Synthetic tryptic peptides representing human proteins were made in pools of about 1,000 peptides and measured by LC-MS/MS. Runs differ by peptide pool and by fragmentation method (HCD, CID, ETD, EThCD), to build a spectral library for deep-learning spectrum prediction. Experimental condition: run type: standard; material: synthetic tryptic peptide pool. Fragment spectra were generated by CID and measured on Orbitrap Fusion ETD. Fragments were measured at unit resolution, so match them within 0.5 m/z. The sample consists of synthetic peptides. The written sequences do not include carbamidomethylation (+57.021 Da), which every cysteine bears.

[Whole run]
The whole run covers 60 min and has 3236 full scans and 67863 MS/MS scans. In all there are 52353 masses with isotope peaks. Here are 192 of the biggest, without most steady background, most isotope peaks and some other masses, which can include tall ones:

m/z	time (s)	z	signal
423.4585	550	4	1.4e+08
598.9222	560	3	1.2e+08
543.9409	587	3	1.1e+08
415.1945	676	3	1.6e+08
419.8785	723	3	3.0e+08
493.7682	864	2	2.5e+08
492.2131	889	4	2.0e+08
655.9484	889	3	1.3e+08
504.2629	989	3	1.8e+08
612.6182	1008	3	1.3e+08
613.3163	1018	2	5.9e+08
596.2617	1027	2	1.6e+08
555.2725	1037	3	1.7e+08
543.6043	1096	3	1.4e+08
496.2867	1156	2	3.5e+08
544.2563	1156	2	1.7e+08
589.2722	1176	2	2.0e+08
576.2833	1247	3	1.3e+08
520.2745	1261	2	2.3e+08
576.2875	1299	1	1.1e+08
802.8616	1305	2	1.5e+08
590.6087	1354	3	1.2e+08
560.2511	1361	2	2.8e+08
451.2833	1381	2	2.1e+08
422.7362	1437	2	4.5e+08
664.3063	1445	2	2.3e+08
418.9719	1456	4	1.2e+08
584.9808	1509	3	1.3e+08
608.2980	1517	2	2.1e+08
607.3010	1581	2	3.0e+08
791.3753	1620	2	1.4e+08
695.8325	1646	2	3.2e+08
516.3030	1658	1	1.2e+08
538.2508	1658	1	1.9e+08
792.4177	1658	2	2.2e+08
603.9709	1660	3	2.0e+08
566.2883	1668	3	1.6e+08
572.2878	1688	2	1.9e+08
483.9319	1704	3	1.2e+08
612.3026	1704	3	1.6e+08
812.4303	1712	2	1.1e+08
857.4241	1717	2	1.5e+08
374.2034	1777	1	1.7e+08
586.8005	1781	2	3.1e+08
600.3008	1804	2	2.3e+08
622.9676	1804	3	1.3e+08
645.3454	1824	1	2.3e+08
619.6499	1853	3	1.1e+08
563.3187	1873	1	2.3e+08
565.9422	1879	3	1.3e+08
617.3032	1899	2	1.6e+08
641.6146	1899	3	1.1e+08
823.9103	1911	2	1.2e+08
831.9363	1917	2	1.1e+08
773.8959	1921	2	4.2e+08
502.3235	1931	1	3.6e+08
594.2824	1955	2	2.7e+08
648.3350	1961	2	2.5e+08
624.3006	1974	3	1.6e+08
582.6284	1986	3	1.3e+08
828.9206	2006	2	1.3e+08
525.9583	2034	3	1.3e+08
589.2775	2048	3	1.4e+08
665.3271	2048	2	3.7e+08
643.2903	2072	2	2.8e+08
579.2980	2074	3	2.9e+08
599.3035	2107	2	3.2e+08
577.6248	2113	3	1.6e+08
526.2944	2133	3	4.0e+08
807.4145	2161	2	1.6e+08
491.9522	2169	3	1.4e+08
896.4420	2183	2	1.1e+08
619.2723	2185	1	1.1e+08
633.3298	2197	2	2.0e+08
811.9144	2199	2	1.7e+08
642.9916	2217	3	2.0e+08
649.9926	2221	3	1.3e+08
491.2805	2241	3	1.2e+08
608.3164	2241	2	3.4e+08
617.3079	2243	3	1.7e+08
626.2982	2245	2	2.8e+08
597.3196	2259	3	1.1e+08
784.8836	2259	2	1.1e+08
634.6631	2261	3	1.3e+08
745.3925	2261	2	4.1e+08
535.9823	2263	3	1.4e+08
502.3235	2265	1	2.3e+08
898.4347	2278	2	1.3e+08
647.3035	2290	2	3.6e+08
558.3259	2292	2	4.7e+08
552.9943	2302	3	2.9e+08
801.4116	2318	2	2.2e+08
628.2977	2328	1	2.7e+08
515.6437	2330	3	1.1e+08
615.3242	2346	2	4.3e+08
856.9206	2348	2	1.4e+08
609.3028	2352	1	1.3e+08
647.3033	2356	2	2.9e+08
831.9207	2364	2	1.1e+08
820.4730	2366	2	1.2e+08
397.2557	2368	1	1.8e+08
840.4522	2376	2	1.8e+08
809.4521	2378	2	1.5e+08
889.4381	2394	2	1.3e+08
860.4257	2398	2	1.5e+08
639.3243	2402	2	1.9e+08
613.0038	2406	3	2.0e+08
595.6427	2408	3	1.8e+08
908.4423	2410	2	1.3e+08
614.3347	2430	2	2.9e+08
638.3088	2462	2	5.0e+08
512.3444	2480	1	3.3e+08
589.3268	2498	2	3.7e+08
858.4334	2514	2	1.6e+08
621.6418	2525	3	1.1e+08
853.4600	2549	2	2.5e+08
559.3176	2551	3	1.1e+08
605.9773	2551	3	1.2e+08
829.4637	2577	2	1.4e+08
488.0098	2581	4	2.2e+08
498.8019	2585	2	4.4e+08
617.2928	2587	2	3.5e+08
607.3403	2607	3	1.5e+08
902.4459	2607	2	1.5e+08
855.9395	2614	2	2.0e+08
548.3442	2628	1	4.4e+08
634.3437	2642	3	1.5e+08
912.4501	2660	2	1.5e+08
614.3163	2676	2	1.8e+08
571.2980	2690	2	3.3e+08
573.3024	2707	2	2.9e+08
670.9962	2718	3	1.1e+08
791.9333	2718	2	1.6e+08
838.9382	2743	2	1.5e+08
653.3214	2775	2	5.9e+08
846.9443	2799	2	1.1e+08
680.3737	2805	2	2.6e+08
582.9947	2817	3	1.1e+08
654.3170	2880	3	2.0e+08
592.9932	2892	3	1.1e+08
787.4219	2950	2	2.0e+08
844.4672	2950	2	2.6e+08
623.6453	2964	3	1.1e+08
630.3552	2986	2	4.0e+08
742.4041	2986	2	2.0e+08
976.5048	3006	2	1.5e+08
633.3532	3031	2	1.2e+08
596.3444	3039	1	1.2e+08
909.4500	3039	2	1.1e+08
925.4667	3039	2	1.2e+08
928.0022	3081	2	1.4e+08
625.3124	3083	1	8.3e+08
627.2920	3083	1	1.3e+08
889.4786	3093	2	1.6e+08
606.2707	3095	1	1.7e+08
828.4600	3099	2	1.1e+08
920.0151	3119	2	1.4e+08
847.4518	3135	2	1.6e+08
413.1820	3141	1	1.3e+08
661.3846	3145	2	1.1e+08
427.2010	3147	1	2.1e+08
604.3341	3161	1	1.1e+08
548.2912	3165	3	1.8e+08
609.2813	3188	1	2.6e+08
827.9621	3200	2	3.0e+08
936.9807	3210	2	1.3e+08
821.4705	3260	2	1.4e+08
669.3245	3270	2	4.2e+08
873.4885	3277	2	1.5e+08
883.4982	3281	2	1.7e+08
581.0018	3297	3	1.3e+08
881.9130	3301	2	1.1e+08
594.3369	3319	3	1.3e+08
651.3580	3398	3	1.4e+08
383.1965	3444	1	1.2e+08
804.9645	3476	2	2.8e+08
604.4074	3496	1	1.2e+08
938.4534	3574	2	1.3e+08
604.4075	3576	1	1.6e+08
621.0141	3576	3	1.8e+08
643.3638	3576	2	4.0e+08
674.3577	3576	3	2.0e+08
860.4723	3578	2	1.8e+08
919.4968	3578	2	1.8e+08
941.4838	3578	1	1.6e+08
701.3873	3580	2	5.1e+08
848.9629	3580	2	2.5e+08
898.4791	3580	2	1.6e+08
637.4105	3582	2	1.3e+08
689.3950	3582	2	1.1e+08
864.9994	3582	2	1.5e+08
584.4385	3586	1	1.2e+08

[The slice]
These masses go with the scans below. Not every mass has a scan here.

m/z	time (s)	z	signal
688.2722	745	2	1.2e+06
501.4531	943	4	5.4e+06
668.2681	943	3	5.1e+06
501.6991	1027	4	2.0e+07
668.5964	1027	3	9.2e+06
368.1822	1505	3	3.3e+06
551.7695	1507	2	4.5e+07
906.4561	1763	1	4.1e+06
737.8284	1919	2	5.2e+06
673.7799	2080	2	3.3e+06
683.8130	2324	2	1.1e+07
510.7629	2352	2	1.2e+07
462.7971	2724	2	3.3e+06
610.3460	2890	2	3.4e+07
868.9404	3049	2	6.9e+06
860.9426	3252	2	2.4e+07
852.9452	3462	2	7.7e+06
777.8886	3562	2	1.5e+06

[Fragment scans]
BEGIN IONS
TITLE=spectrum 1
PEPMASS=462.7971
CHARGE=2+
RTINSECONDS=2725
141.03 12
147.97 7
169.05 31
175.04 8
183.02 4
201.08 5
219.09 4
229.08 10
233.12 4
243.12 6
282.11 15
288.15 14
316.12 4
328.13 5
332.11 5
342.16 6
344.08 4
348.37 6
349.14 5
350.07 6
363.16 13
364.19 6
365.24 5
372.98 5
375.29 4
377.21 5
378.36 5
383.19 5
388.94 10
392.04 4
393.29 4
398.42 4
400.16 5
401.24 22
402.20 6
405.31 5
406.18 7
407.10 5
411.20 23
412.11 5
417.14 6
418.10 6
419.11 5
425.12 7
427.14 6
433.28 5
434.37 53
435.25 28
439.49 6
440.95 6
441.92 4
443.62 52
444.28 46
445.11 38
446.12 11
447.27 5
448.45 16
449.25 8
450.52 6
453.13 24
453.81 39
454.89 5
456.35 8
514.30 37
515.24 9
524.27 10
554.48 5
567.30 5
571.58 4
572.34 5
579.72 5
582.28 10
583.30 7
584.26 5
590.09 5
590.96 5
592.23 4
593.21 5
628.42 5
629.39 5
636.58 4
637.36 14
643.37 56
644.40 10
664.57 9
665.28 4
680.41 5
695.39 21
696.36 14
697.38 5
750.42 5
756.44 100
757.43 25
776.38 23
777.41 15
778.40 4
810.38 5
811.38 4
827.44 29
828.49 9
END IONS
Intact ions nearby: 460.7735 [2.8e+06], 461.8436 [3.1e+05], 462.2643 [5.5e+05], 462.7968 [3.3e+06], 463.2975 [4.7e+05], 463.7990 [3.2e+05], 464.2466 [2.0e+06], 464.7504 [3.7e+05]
Fragment annotation: no assignments
Candidate peptides: unassigned

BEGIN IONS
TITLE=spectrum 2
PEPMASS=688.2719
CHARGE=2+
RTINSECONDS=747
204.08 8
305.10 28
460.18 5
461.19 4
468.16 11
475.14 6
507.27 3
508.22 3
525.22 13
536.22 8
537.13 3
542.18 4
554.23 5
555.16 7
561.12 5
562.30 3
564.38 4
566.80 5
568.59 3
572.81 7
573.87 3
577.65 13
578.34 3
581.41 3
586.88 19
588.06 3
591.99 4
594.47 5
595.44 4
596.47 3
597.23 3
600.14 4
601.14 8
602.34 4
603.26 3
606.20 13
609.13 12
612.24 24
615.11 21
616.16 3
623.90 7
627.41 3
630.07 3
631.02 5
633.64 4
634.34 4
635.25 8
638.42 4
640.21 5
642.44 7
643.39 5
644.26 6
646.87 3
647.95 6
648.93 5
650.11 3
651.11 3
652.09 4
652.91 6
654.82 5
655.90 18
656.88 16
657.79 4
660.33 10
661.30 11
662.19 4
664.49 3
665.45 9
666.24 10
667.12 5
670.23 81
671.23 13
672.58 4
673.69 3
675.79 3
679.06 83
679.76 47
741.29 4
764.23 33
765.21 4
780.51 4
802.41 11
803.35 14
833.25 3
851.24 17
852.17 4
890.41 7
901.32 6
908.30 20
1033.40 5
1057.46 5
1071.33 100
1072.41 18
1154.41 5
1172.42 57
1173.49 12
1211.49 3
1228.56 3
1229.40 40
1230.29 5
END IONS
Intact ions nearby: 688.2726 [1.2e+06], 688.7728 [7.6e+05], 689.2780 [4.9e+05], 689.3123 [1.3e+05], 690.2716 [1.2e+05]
Fragment annotation: 204.08 -> y2 +GQ; 305.10 -> y3 +T; 468.16 -> y4 +Y; 525.22 -> y5 +G; 612.24 -> y6 +S; 741.29 -> y7 +E; 901.32 -> y8 +C; 1057.46 -> y9 +R; 609.13 -> y10²⁺ +C; 475.14 -> b4; 635.25 -> b5 +C; 764.23 -> b6 +E; 851.24 -> b7 +S; 908.30 -> b8 +G; 1071.33 -> b9 +Y; 1172.42 -> b10 +T; 586.88 -> b10²⁺; 1229.40 -> b11 +G; 615.11 -> b11²⁺; 507.27 -> y5-H2O; 833.25 -> b7-H2O; 1154.41 -> b10-H2O; 1211.49 -> b11-H2O; 679.06 -> parent-H2O²⁺; 765.21 -> b6+i; 852.17 -> b7+i; 1072.41 -> b9+i; 1173.49 -> b10+i; 1230.29 -> b11+i
Candidate peptides:
1. ASCRCESGYTGQ, probability 99%

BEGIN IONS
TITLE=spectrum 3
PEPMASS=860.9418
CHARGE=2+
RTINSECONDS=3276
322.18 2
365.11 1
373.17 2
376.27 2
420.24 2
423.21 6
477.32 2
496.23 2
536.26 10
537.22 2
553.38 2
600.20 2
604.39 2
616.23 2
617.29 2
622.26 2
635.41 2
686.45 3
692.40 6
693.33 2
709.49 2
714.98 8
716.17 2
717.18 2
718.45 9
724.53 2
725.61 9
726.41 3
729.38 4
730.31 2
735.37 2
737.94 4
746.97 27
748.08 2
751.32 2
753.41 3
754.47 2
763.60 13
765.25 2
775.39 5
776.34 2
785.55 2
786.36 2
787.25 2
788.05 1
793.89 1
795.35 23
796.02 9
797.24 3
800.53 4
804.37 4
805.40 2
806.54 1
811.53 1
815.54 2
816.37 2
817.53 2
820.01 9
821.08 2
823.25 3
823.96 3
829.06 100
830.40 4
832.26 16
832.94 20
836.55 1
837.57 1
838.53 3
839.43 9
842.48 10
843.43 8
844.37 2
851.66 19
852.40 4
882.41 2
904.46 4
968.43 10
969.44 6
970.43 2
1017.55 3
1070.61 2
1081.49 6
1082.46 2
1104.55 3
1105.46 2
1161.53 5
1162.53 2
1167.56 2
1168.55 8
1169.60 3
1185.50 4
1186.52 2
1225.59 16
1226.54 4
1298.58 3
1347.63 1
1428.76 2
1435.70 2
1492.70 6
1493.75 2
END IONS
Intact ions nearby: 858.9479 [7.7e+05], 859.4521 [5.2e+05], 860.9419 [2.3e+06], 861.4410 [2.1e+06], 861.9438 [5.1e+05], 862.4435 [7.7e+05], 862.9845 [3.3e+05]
Fragment annotation: 423.21 -> y3 +TFR; 536.26 -> y4 +L; 692.40 -> y6 +GV; 839.43 -> y7 +M[Oxidation]; 968.43 -> y8 +E; 1081.49 -> y9 +L; 1168.55 -> y10 +S; 1225.59 -> y11 +G; 718.45 -> y13²⁺ +PL; 1492.70 -> y14 +G; 746.97 -> y14²⁺; 795.35 -> y15²⁺ +P; 496.23 -> b5; 753.41 -> b8 +GSL; 1185.50 -> b12; 1298.58 -> b13 +L; 617.29 -> y5-H2O; 851.66 -> parent-H2O²⁺; 537.22 -> y4+i; 693.33 -> y6+i; 969.44 -> y8+i; 1082.46 -> y9+i; 1169.60 -> y10+i; 1186.52 -> b12+i; 1226.54 -> y11+i; 1493.75 -> y14+i
Candidate peptides:
1. MPGPLGSLEM[Oxidation]GVLTFR, probability 99%

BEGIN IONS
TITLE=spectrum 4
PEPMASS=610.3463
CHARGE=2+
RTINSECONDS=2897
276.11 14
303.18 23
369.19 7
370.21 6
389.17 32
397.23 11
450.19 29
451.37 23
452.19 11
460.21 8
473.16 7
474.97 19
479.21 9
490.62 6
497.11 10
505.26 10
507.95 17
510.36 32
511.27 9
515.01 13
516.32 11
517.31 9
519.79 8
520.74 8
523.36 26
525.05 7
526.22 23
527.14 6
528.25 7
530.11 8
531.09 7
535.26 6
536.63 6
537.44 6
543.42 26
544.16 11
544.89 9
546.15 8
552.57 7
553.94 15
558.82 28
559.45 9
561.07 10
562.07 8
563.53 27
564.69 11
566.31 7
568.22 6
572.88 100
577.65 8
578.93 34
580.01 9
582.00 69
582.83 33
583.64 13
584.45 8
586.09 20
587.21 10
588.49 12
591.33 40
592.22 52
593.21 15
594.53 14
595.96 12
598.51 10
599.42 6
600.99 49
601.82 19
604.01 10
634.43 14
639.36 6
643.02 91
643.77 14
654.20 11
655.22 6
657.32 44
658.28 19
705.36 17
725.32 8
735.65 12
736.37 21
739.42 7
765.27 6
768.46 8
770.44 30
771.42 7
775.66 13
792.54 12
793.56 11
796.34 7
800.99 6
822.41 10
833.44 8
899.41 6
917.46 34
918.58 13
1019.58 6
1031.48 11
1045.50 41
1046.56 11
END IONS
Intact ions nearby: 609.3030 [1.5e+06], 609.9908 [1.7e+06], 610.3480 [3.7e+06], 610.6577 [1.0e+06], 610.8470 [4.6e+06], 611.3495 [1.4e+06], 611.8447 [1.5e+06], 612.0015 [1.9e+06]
Fragment annotation: 303.18 -> y3 +KVG; 450.19 -> y4 +F; 634.43 -> y6 +AI; 705.36 -> y7 +A; 833.44 -> y8 +Q; 1019.58 -> y9 +W; 510.36 -> y9²⁺; 553.94 -> y10²⁺ +S; 657.32 -> b6; 770.44 -> b7 +I; 917.46 -> b8 +F; 1045.50 -> b9 +K; 572.88 -> b10²⁺ +V; 369.19 -> b3-H2O; 568.22 -> b5-H2O; 639.36 -> b6-H2O; 899.41 -> b8-H2O; 600.99 -> parent-H2O²⁺; 658.28 -> b6+i; 771.42 -> b7+i; 918.58 -> b8+i; 1046.56 -> b9+i
Candidate peptides:
1. ISWQAAIFKVG, probability 99%

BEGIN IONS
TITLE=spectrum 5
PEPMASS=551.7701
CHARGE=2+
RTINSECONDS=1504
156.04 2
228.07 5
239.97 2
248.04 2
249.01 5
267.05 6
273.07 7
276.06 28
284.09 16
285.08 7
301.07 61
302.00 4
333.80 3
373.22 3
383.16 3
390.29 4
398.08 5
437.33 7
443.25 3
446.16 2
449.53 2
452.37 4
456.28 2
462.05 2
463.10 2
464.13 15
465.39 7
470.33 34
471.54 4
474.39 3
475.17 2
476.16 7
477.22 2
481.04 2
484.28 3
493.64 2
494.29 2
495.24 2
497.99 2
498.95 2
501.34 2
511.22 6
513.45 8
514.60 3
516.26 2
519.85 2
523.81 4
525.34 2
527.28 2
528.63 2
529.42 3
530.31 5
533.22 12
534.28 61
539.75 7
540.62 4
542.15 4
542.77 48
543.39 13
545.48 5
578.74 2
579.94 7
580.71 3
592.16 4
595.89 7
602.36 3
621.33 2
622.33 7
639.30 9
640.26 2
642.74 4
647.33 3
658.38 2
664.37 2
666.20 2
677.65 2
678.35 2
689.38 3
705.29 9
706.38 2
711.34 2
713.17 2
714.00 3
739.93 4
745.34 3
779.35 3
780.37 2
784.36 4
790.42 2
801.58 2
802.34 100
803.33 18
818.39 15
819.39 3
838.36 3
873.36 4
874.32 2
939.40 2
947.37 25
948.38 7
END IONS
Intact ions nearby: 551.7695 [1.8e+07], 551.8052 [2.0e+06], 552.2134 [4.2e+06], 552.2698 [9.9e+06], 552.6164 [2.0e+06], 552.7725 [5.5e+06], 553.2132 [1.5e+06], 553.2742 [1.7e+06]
Fragment annotation: 156.04 -> y1 +H; 285.08 -> y2 +E; 398.08 -> y3 +I; 511.22 -> y4 +L; 639.30 -> y5 +Q; 802.34 -> y6 +Y; 939.40 -> y7 +H; 470.33 -> y7²⁺; 301.07 -> b2 +YH; 464.13 -> b3 +Y; 592.16 -> b4 +Q; 705.29 -> b5 +L; 818.39 -> b6 +I; 947.37 -> b7 +E; 267.05 -> y2-H2O; 621.33 -> y5-H2O; 784.36 -> y6-H2O; 284.09 -> b2-NH3; 273.07 -> a2; 542.77 -> parent-H2O²⁺; 640.26 -> y5+i; 706.38 -> b5+i; 803.33 -> y6+i; 819.39 -> b6+i; 948.38 -> b7+i
Candidate peptides:
1. YHYQLIEH, probability 99%

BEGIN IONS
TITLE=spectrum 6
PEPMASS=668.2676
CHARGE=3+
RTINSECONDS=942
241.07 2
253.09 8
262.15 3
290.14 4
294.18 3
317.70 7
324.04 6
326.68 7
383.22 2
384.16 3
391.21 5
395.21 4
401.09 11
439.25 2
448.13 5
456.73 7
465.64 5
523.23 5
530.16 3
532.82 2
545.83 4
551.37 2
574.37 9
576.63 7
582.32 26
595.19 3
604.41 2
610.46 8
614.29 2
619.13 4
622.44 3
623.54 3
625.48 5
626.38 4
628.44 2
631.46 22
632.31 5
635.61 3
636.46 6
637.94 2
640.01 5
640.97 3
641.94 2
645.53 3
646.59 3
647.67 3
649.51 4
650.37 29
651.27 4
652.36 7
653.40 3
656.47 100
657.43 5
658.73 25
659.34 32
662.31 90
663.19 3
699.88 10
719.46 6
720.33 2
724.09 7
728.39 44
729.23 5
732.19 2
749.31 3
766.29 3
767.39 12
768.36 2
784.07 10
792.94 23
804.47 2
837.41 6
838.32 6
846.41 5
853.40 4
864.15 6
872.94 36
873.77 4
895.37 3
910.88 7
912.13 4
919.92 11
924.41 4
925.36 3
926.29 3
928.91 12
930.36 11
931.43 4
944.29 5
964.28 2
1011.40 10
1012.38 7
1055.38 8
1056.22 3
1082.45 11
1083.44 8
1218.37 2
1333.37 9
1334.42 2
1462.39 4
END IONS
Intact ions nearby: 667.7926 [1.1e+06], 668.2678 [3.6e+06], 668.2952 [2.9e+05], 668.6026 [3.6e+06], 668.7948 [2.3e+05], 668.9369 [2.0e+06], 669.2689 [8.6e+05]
Fragment annotation: 294.18 -> y2 +FK; 395.21 -> y3 +T; 523.23 -> y4 +K; 652.36 -> y5 +E; 767.39 -> y6 +D; 930.36 -> y7 +Y; 545.83 -> y8²⁺ +C; 574.37 -> y9²⁺ +G; 631.46 -> y10²⁺ +N; 699.88 -> y11²⁺ +H; 728.39 -> y12²⁺ +G; 792.94 -> y13²⁺ +E; 872.94 -> y14²⁺ +C; 582.32 -> y14³⁺; 784.07 -> y13-H2O²⁺; 241.07 -> b2-H2O; 401.09 -> b3-H2O; 530.16 -> b4-H2O; 838.32 -> b7-H2O; 1333.37 -> b11-H2O; 919.92 -> b15-H2O²⁺; 391.21 -> a3; 662.31 -> parent-H2O³⁺; 653.40 -> y5+i; 768.36 -> y6+i; 931.43 -> y7+i; 1334.42 -> b11-H2O+i
Candidate peptides:
1. EECEGHNGCYDEKTFK, probability 99%

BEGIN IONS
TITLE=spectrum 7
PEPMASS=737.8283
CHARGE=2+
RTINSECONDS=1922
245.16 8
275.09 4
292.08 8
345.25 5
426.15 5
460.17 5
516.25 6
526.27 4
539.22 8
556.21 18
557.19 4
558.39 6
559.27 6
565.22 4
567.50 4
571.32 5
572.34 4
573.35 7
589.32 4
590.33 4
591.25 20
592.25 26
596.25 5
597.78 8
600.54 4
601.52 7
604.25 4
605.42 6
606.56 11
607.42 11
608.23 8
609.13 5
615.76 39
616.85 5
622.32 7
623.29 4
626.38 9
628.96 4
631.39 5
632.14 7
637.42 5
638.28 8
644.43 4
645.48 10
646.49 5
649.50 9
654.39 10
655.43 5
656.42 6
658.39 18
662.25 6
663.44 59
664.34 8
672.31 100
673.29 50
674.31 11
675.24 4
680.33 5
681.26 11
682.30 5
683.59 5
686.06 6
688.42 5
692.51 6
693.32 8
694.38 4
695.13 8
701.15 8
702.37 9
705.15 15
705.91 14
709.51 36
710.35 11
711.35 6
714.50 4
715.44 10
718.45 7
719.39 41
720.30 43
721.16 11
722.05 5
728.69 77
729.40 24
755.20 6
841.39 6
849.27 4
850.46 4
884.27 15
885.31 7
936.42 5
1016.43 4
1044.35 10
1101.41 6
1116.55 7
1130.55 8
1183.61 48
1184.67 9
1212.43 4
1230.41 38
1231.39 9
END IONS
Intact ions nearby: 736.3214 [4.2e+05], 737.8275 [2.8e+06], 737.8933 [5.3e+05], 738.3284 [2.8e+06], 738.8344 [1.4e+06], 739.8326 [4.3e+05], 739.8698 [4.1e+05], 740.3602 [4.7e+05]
Fragment annotation: 245.16 -> y2 +LL; 591.25 -> y5 +CGE; 720.30 -> y6 +E; 849.27 -> y7 +E; 936.42 -> y8 +S; 426.15 -> b4; 539.22 -> b5 +L; 626.38 -> b6 +S; 755.20 -> b7 +E; 884.27 -> b8 +E; 1044.35 -> b9 +C; 1101.41 -> b10 +G; 1230.41 -> b11 +E; 615.76 -> b11²⁺; 672.31 -> b12²⁺ +L; 702.37 -> y6-H2O; 1212.43 -> b11-H2O; 728.69 -> parent-H2O²⁺; 721.16 -> y6+i; 885.31 -> b8+i; 1231.39 -> b11+i
Candidate peptides:
1. SNSHLSEECGELL, probability 99%

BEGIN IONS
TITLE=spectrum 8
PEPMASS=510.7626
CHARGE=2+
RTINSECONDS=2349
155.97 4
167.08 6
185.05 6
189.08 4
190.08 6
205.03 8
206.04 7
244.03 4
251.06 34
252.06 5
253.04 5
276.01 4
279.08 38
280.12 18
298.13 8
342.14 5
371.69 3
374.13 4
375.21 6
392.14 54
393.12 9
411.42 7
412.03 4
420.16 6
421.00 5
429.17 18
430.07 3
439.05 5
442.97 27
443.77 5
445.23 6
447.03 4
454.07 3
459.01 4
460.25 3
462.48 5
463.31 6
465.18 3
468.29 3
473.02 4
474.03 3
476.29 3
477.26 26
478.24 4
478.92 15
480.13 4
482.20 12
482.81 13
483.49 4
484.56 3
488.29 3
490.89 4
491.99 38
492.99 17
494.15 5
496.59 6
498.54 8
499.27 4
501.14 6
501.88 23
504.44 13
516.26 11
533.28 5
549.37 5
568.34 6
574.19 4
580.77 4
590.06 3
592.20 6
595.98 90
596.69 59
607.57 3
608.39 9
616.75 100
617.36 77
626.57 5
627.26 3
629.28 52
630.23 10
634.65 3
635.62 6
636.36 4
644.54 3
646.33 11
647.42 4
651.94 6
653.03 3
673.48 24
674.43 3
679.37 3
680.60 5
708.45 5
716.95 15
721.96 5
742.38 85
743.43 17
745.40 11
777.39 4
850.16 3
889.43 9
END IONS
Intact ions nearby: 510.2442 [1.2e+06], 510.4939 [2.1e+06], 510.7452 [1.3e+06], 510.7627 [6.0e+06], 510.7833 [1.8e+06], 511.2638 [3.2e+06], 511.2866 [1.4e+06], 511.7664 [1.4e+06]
Fragment annotation: 155.97 -> y1 +H; 342.14 -> y3 +SV; 429.17 -> y4 +S; 516.26 -> y5 +S; 629.28 -> y6 +I; 742.38 -> y7 +L; 889.43 -> y8 +F; 279.08 -> b2 +MF; 392.14 -> b3 +L; 592.20 -> b5 +IS; 679.37 -> b6 +S; 374.13 -> b3-H2O; 251.06 -> a2; 477.26 -> a4; 501.88 -> parent-H2O²⁺; 393.12 -> b3+i; 430.07 -> y4+i; 630.23 -> y6+i; 743.43 -> y7+i
Candidate peptides:
1. MFLISSSVH, probability 99%

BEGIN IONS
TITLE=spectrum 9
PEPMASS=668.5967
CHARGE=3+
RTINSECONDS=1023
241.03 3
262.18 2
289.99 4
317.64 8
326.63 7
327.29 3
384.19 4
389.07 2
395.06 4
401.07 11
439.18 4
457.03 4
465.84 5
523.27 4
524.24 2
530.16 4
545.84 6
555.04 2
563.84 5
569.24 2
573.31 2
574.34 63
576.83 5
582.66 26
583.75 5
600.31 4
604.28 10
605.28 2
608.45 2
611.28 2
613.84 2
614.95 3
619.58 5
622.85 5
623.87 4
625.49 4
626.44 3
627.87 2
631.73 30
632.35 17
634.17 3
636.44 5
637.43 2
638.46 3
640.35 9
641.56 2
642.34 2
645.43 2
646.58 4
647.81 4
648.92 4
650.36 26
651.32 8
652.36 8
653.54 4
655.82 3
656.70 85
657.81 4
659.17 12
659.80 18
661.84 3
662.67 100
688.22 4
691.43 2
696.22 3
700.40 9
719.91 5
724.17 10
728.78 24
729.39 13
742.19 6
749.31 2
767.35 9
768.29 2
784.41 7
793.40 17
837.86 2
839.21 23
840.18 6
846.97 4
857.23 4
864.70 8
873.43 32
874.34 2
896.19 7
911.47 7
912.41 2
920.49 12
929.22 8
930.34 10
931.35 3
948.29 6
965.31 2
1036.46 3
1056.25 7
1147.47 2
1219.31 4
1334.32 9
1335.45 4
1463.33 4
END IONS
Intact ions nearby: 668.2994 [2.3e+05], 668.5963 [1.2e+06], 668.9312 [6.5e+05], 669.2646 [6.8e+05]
Against scan 6, this peptide measures about 0.99 Da heavier. The peaks in common include that scan's y7, y8²⁺, y9²⁺, y10²⁺, y12²⁺, y13²⁺, y14²⁺ and y14³⁺.
Fragment annotation: 395.06 -> y3 +TFK; 523.27 -> y4 +K; 652.36 -> y5 +E; 767.35 -> y6 +D; 930.34 -> y7 +Y; 545.84 -> y8²⁺ +C; 1147.47 -> y9 +G; 574.34 -> y9²⁺; 631.73 -> y10²⁺ +N[Deamidated]; 700.40 -> y11²⁺ +H; 728.78 -> y12²⁺ +G; 793.40 -> y13²⁺ +E; 873.43 -> y14²⁺ +C; 582.66 -> y14³⁺; 742.19 -> b6; 857.23 -> b7 +N[Deamidated]; 749.31 -> y6-H2O; 241.03 -> b2-H2O; 401.07 -> b3-H2O; 530.16 -> b4-H2O; 724.17 -> b6-H2O; 839.21 -> b7-H2O; 1334.32 -> b11-H2O; 920.49 -> b15-H2O²⁺; 662.67 -> parent-H2O³⁺; 653.54 -> y5+i; 768.29 -> y6+i; 931.35 -> y7+i; 1335.45 -> b11-H2O+i
Candidate peptides:
1. EECEGHN[Deamidated]GCYDEKTFK, probability 99%

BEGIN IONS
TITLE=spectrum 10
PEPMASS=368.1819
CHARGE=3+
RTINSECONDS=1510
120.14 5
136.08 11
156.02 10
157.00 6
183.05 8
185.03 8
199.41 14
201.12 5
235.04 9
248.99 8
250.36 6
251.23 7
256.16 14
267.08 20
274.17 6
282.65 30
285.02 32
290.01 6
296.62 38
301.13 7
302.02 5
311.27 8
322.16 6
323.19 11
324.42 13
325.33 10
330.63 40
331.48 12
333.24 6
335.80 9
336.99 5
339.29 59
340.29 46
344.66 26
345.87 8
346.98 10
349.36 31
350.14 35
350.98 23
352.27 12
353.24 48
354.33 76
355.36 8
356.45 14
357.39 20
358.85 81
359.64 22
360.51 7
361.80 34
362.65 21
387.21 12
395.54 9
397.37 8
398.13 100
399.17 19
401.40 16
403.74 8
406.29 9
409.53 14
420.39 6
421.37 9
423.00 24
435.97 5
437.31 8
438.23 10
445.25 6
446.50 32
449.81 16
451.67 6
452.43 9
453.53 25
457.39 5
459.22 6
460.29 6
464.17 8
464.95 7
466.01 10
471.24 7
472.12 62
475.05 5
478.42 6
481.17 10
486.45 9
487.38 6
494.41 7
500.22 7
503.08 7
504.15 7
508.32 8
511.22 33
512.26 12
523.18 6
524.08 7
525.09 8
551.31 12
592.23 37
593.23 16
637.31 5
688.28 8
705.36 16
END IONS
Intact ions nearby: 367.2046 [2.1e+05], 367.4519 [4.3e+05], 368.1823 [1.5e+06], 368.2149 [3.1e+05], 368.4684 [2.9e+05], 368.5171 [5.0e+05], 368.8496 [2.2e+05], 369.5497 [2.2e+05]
Same neutral mass as scan 5, at another charge and at about the same time. The peaks in common include scan 5's b2, b3, b4, b5, y1, y2, y3 and y4.
Fragment annotation: 156.02 -> y1 +H; 285.02 -> y2 +E; 398.13 -> y3 +I; 511.22 -> y4 +L; 256.16 -> y4²⁺; 301.13 -> b2 +YH; 464.17 -> b3 +Y; 592.23 -> b4 +Q; 296.62 -> b4²⁺; 705.36 -> b5 +L; 353.24 -> b5²⁺; 267.08 -> y2-H2O; 136.08 -> Imm-Y; 399.17 -> y3+i; 512.26 -> y4+i; 593.23 -> b4+i
Candidate peptides:
1. YHYQLIEH, probability 99%

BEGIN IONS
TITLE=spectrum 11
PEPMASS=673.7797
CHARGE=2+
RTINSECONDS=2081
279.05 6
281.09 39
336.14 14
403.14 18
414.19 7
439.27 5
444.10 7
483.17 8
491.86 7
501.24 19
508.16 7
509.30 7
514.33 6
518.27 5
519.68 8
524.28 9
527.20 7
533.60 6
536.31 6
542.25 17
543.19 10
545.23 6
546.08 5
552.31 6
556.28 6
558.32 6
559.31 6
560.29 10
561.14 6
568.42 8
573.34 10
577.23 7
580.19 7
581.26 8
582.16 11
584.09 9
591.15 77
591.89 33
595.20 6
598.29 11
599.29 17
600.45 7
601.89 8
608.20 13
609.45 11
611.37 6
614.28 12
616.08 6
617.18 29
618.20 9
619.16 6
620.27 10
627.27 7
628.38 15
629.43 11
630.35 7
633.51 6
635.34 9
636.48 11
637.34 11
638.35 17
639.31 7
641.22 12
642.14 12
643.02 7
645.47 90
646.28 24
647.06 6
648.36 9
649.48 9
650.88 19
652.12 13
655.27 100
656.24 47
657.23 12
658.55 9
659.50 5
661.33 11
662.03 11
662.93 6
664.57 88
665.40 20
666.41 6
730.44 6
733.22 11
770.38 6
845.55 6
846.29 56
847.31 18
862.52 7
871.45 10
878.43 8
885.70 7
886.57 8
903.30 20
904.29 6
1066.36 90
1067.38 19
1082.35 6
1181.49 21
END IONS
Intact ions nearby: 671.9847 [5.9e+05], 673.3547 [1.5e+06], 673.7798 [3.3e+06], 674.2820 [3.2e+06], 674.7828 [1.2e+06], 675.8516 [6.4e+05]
Fragment annotation: 281.09 -> y2 +DF; 444.10 -> y3 +Y; 501.24 -> y4 +G; 614.28 -> y5 +I; 1082.35 -> y9; 733.22 -> b6; 846.29 -> b7 +I; 903.30 -> b8 +G; 1066.36 -> b9 +Y; 1181.49 -> b10 +D; 591.15 -> b10²⁺; 483.17 -> y4-H2O; 664.57 -> parent-H2O²⁺; 847.31 -> b7+i; 904.29 -> b8+i; 1067.38 -> b9+i
Candidate peptides:
1. YTSHEDIGYDF, probability 99%

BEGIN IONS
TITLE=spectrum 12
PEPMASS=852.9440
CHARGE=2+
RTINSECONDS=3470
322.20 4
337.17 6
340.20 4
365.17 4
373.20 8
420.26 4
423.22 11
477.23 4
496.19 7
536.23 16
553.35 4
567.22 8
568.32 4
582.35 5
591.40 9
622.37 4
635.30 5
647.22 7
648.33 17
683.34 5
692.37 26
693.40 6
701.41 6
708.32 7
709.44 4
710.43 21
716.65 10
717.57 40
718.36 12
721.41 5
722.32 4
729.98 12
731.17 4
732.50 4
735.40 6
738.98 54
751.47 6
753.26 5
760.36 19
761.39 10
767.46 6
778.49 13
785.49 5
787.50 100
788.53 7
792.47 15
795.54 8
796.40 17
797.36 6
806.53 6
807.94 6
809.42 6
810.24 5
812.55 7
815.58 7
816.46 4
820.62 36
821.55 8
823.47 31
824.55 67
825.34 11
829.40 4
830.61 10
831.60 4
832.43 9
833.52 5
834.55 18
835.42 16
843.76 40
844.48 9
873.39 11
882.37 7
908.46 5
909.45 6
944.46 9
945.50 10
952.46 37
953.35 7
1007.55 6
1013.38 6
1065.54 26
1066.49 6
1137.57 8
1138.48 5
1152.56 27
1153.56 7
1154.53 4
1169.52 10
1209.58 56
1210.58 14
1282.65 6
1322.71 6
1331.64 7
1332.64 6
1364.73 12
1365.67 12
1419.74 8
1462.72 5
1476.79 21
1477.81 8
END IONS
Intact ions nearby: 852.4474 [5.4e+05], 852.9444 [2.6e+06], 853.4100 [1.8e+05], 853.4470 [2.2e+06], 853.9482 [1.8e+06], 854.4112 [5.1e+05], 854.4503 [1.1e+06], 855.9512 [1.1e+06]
Against scan 3, this peptide measures about 16.00 Da lighter. Recurring here: that scan's b5, b8, y3, y4 and y6. Shifted by that mass: scan 3's b12 to 1169.52, b13 to 1282.65, y7 to 823.47, y8 to 952.46, y9 to 1065.54.
Fragment annotation: 322.20 -> y2 +FR; 423.22 -> y3 +T; 536.23 -> y4 +L; 635.30 -> y5 +V; 692.37 -> y6 +G; 823.47 -> y7 +M; 952.46 -> y8 +E; 1065.54 -> y9 +L; 1152.56 -> y10 +S; 1209.58 -> y11 +G; 1322.71 -> y12 +L; 1419.74 -> y13 +P; 710.43 -> y13²⁺; 1476.79 -> y14 +G; 738.98 -> y14²⁺; 787.50 -> y15²⁺ +P; 496.19 -> b5; 553.35 -> b6 +G; 753.26 -> b8 +SL; 882.37 -> b9 +E; 1013.38 -> b10 +M; 1169.52 -> b12 +GV; 1282.65 -> b13 +L; 729.98 -> y14-H2O²⁺; 778.49 -> y15-H2O²⁺; 365.17 -> b4-H2O; 622.37 -> b7-H2O; 735.40 -> b8-H2O; 1365.67 -> b14-H2O; 843.76 -> parent-H2O²⁺; 693.40 -> y6+i; 953.35 -> y8+i; 1066.49 -> y9+i; 1153.56 -> y10+i; 1210.58 -> y11+i; 1477.81 -> y14+i
Candidate peptides:
1. MPGPLGSLEMGVLTFR, probability 99%

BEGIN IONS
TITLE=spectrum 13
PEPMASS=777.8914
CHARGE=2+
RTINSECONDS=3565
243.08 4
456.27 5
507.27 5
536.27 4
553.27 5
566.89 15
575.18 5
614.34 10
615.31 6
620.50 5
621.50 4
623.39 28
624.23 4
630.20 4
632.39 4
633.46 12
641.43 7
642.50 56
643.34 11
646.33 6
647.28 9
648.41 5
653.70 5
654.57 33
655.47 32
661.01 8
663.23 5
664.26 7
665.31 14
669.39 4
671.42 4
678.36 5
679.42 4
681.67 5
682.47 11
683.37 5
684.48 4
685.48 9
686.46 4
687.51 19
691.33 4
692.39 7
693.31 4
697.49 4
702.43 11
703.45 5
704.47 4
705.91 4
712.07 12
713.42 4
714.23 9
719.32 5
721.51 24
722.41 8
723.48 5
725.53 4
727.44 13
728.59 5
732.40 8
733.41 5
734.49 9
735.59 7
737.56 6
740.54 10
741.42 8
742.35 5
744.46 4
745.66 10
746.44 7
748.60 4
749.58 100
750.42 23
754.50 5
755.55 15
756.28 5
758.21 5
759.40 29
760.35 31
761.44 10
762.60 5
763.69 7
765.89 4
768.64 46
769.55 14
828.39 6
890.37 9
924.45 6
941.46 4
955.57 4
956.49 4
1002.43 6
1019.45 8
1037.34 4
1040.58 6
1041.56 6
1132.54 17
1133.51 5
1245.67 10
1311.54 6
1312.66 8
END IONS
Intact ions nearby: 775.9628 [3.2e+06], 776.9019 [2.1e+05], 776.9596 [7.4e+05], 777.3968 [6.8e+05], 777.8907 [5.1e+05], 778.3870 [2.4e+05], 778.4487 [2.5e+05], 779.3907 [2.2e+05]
Fragment annotation: 536.27 -> y4; 665.31 -> y5 +E; 828.39 -> y6 +Y; 941.46 -> y7 +L; 1040.58 -> y8 +V; 614.34 -> b7; 727.44 -> b8 +L; 890.37 -> b9 +Y; 1019.45 -> b10 +E; 1132.54 -> b11 +L; 1245.67 -> b12 +L; 647.28 -> y5-H2O; 924.45 -> y7-NH3; 768.64 -> parent-H2O²⁺; 728.59 -> b8+i; 1133.51 -> b11+i
Candidate peptides:
1. APSSGDVLYELLQY, probability 90%

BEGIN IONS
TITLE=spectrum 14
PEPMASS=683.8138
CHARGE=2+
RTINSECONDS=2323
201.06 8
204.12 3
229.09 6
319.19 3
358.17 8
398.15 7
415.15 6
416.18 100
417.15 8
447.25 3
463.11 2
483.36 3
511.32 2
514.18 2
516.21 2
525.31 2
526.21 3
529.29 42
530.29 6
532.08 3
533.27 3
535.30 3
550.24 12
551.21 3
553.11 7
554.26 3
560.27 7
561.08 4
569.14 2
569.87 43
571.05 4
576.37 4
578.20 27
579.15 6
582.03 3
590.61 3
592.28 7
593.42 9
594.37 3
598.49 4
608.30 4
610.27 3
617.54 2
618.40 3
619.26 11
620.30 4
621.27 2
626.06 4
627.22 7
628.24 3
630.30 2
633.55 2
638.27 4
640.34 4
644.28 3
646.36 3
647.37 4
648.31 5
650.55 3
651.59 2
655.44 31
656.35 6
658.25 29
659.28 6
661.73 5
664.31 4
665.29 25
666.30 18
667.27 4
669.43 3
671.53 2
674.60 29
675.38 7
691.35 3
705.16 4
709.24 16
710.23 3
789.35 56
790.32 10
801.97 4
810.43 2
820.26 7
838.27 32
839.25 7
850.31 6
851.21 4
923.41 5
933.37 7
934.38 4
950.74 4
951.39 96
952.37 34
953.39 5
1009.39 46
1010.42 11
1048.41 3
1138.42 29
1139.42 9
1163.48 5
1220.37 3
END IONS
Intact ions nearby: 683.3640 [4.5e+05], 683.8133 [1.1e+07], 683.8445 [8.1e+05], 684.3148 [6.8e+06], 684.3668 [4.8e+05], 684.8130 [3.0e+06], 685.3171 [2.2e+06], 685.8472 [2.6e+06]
Fragment annotation: 204.12 -> y2 +GK; 319.19 -> y3 +D; 416.18 -> y4 +P; 529.29 -> y5 +L; 658.25 -> y6 +E; 789.35 -> y7 +M; 952.37 -> y8 +Y; 1009.39 -> y9 +G; 1138.42 -> y10 +E; 569.87 -> y10²⁺; 229.09 -> b2 +DI; 358.17 -> b3 +E; 415.15 -> b4 +G; 578.20 -> b5 +Y; 709.24 -> b6 +M; 838.27 -> b7 +E; 951.39 -> b8 +L; 1048.41 -> b9 +P; 1163.48 -> b10 +D; 640.34 -> y6-H2O; 560.27 -> b5-H2O; 820.26 -> b7-H2O; 933.37 -> b8-H2O; 201.06 -> a2; 550.24 -> a5; 923.41 -> a8; 674.60 -> parent-H2O²⁺; 417.15 -> y4+i; 530.29 -> y5+i; 579.15 -> b5+i; 659.28 -> y6+i; 710.23 -> b6+i; 790.32 -> y7+i; 839.25 -> b7+i; 953.39 -> y8+i; 1010.42 -> y9+i; 1139.42 -> y10+i
Candidate peptides:
1. DIEGYMELPDGK, probability 99%

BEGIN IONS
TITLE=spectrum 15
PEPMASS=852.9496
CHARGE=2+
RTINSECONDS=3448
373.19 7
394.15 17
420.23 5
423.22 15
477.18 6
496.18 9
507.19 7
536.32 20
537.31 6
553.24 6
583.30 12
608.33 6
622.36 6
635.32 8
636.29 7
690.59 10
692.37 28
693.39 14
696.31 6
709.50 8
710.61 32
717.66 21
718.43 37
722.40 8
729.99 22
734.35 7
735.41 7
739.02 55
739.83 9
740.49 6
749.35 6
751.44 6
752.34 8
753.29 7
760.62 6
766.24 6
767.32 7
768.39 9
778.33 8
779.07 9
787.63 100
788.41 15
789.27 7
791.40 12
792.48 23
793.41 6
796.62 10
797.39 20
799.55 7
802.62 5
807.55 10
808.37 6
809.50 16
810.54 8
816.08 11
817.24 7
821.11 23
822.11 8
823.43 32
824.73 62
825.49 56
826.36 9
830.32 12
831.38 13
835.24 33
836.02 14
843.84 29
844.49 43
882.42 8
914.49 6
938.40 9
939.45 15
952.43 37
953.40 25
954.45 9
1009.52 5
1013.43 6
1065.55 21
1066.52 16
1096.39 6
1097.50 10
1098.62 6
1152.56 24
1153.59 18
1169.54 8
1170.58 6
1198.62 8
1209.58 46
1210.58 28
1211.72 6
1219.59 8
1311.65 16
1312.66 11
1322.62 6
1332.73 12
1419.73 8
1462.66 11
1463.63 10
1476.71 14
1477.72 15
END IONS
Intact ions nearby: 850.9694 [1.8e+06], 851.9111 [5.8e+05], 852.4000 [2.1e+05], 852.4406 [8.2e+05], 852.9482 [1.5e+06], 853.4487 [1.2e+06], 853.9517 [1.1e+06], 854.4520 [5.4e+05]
The same precursor as scan 12 and at about the same time. The peaks in common include that scan's y10, y11, y12, y13, y13²⁺, y14, y14²⁺ and y15²⁺.
Fragment annotation: 423.22 -> y3 +TFR; 536.32 -> y4 +L; 635.32 -> y5 +V; 692.37 -> y6 +G; 823.43 -> y7 +M; 952.43 -> y8 +E; 1065.55 -> y9 +L; 1152.56 -> y10 +S; 1209.58 -> y11 +G; 1322.62 -> y12 +L; 1419.73 -> y13 +P; 710.61 -> y13²⁺; 1476.71 -> y14 +G; 739.02 -> y14²⁺; 787.63 -> y15²⁺ +P; 496.18 -> b5; 553.24 -> b6 +G; 882.42 -> b9 +SLE; 1013.43 -> b10 +M; 1169.54 -> b12 +GV; 622.36 -> b7-H2O; 843.84 -> parent-H2O²⁺; 537.31 -> y4+i; 693.39 -> y6+i; 953.40 -> y8+i; 1066.52 -> y9+i; 1153.59 -> y10+i; 1170.58 -> b12+i; 1210.58 -> y11+i; 1477.72 -> y14+i
Candidate peptides:
1. MPGPLGSLEMGVLTFR, probability 90%

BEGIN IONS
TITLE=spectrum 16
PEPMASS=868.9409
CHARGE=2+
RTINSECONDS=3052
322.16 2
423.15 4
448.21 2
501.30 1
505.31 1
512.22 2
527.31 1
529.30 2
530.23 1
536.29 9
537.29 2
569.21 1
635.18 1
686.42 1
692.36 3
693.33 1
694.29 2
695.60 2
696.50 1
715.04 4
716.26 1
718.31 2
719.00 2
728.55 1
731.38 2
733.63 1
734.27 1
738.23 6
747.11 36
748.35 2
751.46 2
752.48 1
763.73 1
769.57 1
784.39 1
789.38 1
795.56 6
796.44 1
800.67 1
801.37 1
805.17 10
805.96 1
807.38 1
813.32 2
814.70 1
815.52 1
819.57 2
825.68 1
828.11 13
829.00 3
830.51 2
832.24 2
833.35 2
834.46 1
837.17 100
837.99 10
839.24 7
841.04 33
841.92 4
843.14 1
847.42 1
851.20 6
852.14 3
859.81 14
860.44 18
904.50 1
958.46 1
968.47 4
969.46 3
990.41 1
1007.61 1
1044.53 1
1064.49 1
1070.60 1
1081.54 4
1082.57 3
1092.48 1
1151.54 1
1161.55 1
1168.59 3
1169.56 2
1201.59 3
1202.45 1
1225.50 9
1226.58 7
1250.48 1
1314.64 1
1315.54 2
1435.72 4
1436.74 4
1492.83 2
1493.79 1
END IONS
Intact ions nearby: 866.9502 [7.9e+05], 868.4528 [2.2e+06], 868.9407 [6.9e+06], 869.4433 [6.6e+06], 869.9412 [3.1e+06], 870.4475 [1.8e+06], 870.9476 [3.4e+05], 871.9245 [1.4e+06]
Against scan 3, this peptide measures about 16.00 Da heavier. The peaks in common include scan 3's y6, y8, y9, y10, y11, y13²⁺, y14²⁺ and y15²⁺. Moved by the same mass: that scan's b5 to 512.22, b12 to 1201.59.
Fragment annotation: 322.16 -> y2 +FR; 423.15 -> y3 +T; 536.29 -> y4 +L; 692.36 -> y6 +GV; 968.47 -> y8 +EM[Oxidation]; 1081.54 -> y9 +L; 1168.59 -> y10 +S; 1225.50 -> y11 +G; 1435.72 -> y13 +PL; 718.31 -> y13²⁺; 747.11 -> y14²⁺ +G; 795.56 -> y15²⁺ +P; 512.22 -> b5; 1201.59 -> b12; 859.81 -> parent-H2O²⁺; 537.29 -> y4+i; 693.33 -> y6+i; 1082.57 -> y9+i; 1169.56 -> y10+i; 1202.45 -> b12+i; 1226.58 -> y11+i; 1436.74 -> y13+i
Candidate peptides:
1. M[Oxidation]PGPLGSLEM[Oxidation]GVLTFR, probability 99%

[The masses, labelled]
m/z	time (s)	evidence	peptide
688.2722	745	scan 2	ASCRCESGYTGQ
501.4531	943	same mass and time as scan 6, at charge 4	EECEGHNGCYDEKTFK
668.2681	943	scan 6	EECEGHNGCYDEKTFK
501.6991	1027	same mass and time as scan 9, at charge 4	EECEGHN[Deamidated]GCYDEKTFK
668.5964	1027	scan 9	EECEGHN[Deamidated]GCYDEKTFK
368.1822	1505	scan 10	YHYQLIEH
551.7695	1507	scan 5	YHYQLIEH
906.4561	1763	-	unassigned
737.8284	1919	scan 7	SNSHLSEECGELL
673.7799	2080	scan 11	YTSHEDIGYDF
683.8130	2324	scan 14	DIEGYMELPDGK
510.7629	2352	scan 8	MFLISSSVH
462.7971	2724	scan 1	unassigned
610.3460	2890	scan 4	ISWQAAIFKVG
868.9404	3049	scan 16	M[Oxidation]PGPLGSLEM[Oxidation]GVLTFR
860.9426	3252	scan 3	MPGPLGSLEM[Oxidation]GVLTFR
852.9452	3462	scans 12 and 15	MPGPLGSLEMGVLTFR
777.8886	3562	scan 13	APSSGDVLYELLQY